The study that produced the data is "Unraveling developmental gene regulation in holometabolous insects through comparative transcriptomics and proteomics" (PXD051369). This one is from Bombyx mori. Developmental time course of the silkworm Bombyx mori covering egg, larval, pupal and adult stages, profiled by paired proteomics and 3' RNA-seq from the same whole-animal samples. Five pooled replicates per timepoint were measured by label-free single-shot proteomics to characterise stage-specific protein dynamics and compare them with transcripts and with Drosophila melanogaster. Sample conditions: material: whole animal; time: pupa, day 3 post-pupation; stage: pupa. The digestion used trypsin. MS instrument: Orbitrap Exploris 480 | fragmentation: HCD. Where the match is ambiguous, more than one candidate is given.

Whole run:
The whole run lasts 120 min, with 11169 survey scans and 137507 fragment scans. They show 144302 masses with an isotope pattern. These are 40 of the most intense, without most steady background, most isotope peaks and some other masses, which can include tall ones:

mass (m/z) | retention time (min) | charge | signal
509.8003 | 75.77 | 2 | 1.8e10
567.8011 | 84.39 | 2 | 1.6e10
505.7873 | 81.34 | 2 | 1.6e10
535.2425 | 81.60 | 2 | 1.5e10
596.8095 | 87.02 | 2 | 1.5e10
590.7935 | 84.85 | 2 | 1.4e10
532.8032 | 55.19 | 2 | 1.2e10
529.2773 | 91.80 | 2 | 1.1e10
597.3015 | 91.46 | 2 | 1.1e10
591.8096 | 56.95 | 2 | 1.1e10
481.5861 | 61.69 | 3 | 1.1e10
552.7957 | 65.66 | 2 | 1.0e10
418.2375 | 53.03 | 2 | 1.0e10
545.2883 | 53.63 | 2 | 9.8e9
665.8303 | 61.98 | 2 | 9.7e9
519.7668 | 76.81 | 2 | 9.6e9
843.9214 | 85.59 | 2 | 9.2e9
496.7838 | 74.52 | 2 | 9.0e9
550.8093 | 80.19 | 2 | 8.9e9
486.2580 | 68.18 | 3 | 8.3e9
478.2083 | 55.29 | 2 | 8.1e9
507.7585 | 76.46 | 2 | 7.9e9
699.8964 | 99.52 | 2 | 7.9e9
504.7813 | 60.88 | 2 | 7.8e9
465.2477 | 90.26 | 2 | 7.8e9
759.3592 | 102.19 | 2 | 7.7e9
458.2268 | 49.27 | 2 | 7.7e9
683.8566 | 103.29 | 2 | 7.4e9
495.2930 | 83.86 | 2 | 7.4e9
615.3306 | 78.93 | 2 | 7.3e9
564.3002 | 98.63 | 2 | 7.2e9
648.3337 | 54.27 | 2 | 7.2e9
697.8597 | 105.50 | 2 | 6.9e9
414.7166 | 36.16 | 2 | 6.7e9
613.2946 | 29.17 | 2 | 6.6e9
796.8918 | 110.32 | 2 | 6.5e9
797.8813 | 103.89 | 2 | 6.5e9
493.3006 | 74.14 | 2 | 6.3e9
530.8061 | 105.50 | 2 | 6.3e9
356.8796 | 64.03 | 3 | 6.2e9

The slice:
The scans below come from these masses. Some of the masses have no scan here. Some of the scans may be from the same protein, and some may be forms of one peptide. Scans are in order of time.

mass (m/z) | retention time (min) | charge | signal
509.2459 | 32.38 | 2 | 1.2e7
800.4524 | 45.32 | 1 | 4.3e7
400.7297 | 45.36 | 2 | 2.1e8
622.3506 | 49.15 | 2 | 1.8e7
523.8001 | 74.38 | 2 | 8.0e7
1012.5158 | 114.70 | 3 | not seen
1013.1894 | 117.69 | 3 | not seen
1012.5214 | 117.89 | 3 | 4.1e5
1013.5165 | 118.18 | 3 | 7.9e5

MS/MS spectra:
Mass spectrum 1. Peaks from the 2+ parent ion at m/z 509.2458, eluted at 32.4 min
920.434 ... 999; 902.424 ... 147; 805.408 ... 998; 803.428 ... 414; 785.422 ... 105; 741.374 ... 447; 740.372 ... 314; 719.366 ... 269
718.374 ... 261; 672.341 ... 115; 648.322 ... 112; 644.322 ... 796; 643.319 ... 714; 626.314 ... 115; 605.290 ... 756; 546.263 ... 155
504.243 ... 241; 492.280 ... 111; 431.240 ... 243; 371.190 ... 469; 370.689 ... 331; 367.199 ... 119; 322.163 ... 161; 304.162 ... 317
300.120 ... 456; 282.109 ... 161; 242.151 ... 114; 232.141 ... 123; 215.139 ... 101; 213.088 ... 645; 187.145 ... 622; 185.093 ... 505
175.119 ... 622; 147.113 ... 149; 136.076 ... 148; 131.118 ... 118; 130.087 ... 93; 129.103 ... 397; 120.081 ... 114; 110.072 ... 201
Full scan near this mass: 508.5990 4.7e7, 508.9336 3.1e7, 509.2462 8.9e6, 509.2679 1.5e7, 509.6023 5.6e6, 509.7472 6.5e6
Ions assigned: {"175.12": "y1", "304.16": "y2", "504.24": "y4", "605.29": "y5", "718.37": "y6", "805.41": "y7", "920.43": "y8", "213.09": "b2", "300.12": "b3", "902.42": "y8-H2O", "282.11": "b3-H2O", "185.09": "a2", "187.15": "LT-CO internal", "215.14": "LT internal"}
Proposed sequence: PDSLTAEER, probability 99%

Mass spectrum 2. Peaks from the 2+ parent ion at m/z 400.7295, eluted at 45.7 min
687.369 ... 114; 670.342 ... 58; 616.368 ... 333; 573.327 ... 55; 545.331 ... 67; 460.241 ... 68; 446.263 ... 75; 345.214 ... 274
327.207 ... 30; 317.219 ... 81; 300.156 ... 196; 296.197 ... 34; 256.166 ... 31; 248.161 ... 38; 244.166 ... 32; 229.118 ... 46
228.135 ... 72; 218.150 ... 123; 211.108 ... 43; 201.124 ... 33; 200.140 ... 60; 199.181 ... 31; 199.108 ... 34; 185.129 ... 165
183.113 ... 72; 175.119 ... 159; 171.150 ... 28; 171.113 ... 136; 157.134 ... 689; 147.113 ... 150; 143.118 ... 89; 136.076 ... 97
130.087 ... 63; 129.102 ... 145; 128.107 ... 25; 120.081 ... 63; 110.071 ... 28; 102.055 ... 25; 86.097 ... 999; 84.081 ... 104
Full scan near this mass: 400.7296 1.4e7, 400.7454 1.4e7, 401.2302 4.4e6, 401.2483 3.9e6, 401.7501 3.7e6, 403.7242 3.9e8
Ions assigned: {"147.11": "y1", "248.16": "y2", "345.21": "y3", "460.24": "y4", "573.33": "y5", "687.37": "y6", "228.14": "b2", "129.10": "y1-H2O", "130.09": "y1-NH3", "327.21": "y3-H2O", "670.34": "y6-NH3", "211.11": "b2-NH3", "200.14": "a2", "171.11": "PT-CO internal", "199.11": "PT internal", "201.12": "ID-CO internal", "229.12": "ID internal", "84.08": "Imm-K-NH3", "86.10": "Imm-L/I"}
Proposed sequence: LNIDPTK, probability 90%; alternatively INIDPTK, probability 5%
These differ only by I and L, which have the same mass.

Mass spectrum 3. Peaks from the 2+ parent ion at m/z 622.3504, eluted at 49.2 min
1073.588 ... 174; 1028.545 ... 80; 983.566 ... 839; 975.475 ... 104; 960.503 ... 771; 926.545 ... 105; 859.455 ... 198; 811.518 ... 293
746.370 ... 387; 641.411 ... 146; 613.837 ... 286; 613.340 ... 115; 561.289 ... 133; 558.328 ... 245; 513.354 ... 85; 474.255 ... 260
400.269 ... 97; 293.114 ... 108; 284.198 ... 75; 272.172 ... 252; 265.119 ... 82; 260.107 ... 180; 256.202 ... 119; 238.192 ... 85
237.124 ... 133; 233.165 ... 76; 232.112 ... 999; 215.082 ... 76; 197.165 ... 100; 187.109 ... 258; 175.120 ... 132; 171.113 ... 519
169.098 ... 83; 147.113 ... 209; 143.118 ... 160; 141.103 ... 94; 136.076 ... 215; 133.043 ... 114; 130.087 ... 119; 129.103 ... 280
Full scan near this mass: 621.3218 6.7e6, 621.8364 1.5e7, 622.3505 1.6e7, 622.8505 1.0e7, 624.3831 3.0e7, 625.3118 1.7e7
Ions assigned: {"147.11": "y1", "474.26": "y4", "561.29": "y5", "746.37": "y7", "859.46": "y8", "960.50": "y9", "1073.59": "y10", "171.11": "b1", "284.20": "b2", "129.10": "y1-H2O", "130.09": "y1-NH3", "143.12": "a1", "256.20": "a2", "613.34": "precursor-H2O²⁺", "613.84": "precursor-NH3²⁺"}
Proposed sequence: [+42.0106]-KITIGQSPTEK, probability 80%; alternatively K[+42.0106]ITIGQSPTEK, probability 5%
The doubt is over which residue is modified.

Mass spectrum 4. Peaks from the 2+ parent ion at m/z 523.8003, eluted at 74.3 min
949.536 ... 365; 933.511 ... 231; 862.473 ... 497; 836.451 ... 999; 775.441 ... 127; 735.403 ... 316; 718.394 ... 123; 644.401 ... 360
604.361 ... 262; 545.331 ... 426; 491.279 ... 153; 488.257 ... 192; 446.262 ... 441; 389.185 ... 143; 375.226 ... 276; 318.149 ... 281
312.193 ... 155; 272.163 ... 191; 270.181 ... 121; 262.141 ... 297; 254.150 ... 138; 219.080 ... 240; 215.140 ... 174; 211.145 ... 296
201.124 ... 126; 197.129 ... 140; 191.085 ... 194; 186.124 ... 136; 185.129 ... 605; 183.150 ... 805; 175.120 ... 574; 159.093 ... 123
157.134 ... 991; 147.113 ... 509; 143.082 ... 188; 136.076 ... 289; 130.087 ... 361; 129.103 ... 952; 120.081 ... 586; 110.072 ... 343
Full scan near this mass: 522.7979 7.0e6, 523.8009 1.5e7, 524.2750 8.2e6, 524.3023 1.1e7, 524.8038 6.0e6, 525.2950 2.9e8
Ions assigned: {"147.11": "y1", "262.14": "y2", "375.23": "y3", "446.26": "y4", "545.33": "y5", "644.40": "y6", "775.44": "y7", "862.47": "y8", "933.51": "y9", "185.13": "b2", "272.16": "b3", "129.10": "y1-H2O", "130.09": "y1-NH3", "254.15": "b3-H2O", "157.13": "a2", "270.18": "VVA internal", "318.15": "SMV internal", "389.19": "ASMV internal"}
Proposed sequence: LASMVVALDK, probability 99%

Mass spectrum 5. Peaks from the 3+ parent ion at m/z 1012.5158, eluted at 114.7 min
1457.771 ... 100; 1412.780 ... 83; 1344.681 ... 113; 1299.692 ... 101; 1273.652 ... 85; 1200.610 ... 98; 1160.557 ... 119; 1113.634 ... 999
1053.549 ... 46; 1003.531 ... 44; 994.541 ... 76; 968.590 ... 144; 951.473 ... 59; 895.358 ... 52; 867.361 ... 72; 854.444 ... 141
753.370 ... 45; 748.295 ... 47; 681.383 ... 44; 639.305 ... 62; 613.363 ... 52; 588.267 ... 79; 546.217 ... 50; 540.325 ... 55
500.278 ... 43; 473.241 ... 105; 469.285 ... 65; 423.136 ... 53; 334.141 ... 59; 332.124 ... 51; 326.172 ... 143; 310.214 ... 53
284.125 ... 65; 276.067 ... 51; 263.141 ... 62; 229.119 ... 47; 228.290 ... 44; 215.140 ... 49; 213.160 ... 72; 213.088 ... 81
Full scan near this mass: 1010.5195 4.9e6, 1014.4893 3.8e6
Ions assigned: {"1160.56": "y10", "1273.65": "y11", "1344.68": "y12", "1457.77": "y13", "213.09": "b2-H2O", "284.13": "b3-H2O", "546.22": "b5-H2O"}
Proposed sequence: ETAFDISVASEIMAILALGNDVDDIKER, probability 60%

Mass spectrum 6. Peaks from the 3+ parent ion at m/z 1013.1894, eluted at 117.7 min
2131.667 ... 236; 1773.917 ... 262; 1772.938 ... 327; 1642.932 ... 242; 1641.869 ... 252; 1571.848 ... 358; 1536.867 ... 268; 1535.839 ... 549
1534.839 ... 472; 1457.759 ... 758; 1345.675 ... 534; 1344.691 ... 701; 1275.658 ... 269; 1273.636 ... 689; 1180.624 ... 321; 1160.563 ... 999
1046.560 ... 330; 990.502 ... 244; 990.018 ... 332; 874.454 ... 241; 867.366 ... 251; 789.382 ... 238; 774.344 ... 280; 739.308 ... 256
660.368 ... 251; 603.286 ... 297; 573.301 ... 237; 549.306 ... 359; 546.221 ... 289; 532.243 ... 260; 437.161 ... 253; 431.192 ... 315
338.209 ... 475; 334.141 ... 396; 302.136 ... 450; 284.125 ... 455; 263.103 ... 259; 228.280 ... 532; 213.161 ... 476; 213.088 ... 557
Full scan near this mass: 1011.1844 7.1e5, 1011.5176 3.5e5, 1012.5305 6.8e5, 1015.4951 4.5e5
Ions assigned: {"660.37": "y5", "874.45": "y7", "1160.56": "y10", "1273.64": "y11", "1344.69": "y12", "1457.76": "y13", "1641.87": "y15", "1772.94": "y16", "302.14": "b3", "213.09": "b2-H2O", "284.13": "b3-H2O", "431.19": "b4-H2O", "546.22": "b5-H2O", "263.10": "FD internal", "334.14": "AFD internal"}
Proposed sequence: ETAFDISVASEIMAILALGNDVDDIKER as its M+2 isotope, probability 90%

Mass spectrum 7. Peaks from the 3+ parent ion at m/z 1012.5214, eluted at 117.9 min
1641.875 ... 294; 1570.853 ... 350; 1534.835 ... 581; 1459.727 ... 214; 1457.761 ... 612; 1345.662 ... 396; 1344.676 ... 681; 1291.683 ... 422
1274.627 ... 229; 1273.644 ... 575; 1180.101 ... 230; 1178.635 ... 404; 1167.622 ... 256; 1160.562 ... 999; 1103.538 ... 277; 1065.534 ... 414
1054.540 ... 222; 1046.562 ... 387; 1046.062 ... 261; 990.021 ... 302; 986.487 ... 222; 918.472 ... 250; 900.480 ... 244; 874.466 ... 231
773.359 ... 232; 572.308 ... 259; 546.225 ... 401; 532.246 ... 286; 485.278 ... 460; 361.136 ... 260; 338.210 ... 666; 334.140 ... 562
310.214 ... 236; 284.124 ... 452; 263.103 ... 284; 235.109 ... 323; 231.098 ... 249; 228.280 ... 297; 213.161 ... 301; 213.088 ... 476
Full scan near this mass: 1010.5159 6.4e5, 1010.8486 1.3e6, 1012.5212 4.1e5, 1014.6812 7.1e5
Ions assigned: {"874.47": "y7", "1103.54": "y9", "1160.56": "y10", "1273.64": "y11", "1344.68": "y12", "1457.76": "y13", "1570.85": "y14", "1641.88": "y15", "1180.10": "y22²⁺", "231.10": "b2", "213.09": "b2-H2O", "284.12": "b3-H2O", "546.23": "b5-H2O", "334.14": "AFD internal"}
Proposed sequence: ETAFDISVASEIMAILALGNDVDDIKER, probability 90%

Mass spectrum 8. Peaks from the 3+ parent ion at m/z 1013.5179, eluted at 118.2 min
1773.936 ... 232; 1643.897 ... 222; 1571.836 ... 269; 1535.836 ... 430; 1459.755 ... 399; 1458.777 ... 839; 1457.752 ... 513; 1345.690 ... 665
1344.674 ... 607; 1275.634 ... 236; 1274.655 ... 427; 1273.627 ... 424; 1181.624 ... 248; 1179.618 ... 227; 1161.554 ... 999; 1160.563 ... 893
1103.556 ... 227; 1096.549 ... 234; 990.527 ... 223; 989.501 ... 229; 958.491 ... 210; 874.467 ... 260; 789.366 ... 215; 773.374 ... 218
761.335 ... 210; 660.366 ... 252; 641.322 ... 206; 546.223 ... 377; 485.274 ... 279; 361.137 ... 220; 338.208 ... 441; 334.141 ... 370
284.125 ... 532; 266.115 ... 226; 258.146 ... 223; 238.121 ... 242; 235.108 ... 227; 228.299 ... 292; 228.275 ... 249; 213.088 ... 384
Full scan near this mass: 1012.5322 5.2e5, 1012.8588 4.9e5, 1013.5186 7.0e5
Ions assigned: {"660.37": "y5", "874.47": "y7", "989.50": "y8", "1160.56": "y10", "1273.63": "y11", "1344.67": "y12", "1457.75": "y13", "213.09": "b2-H2O", "284.13": "b3-H2O", "546.22": "b5-H2O", "258.15": "SVA internal", "334.14": "AFD internal"}
Proposed sequence: ETAFDISVASEIMAILALGNDVDDIKER as its M+3 isotope, probability 90%

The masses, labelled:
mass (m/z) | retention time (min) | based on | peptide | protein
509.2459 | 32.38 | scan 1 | PDSLTAEER | C-1-tetrahydrofolate synthase, cytoplasmic (A0A8R1WIE0)
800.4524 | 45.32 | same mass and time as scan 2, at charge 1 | LNIDPTK | C-1-tetrahydrofolate synthase, cytoplasmic (A0A8R1WIE0)
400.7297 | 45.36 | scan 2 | LNIDPTK | C-1-tetrahydrofolate synthase, cytoplasmic (A0A8R1WIE0)
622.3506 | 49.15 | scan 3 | [+42.0106]-KITIGQSPTEK (site uncertain) | C-1-tetrahydrofolate synthase, cytoplasmic (A0A8R1WIE0)
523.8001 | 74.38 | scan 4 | LASMVVALDK | C-1-tetrahydrofolate synthase, cytoplasmic (A0A8R1WIE0)
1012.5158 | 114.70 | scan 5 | ETAFDISVASEIMAILALGNDVDDIKER (uncertain) | C-1-tetrahydrofolate synthase, cytoplasmic (A0A8R1WIE0), if the peptide is right
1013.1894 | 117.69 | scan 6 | ETAFDISVASEIMAILALGNDVDDIKER as its M+2 isotope | C-1-tetrahydrofolate synthase, cytoplasmic (A0A8R1WIE0)
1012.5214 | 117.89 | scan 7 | ETAFDISVASEIMAILALGNDVDDIKER | C-1-tetrahydrofolate synthase, cytoplasmic (A0A8R1WIE0)
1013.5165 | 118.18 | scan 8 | ETAFDISVASEIMAILALGNDVDDIKER as its M+3 isotope | C-1-tetrahydrofolate synthase, cytoplasmic (A0A8R1WIE0)

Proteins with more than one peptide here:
- Scans 1, 2, 3, 4, 6, 7 and 8: 5 peptides of C-1-tetrahydrofolate synthase, cytoplasmic (101743494, A0A8R1WIE0). These scans cover residues 505-513, 519-525, 541-551 and 556-593 of its 933 residues. Scan 5 may belong here too.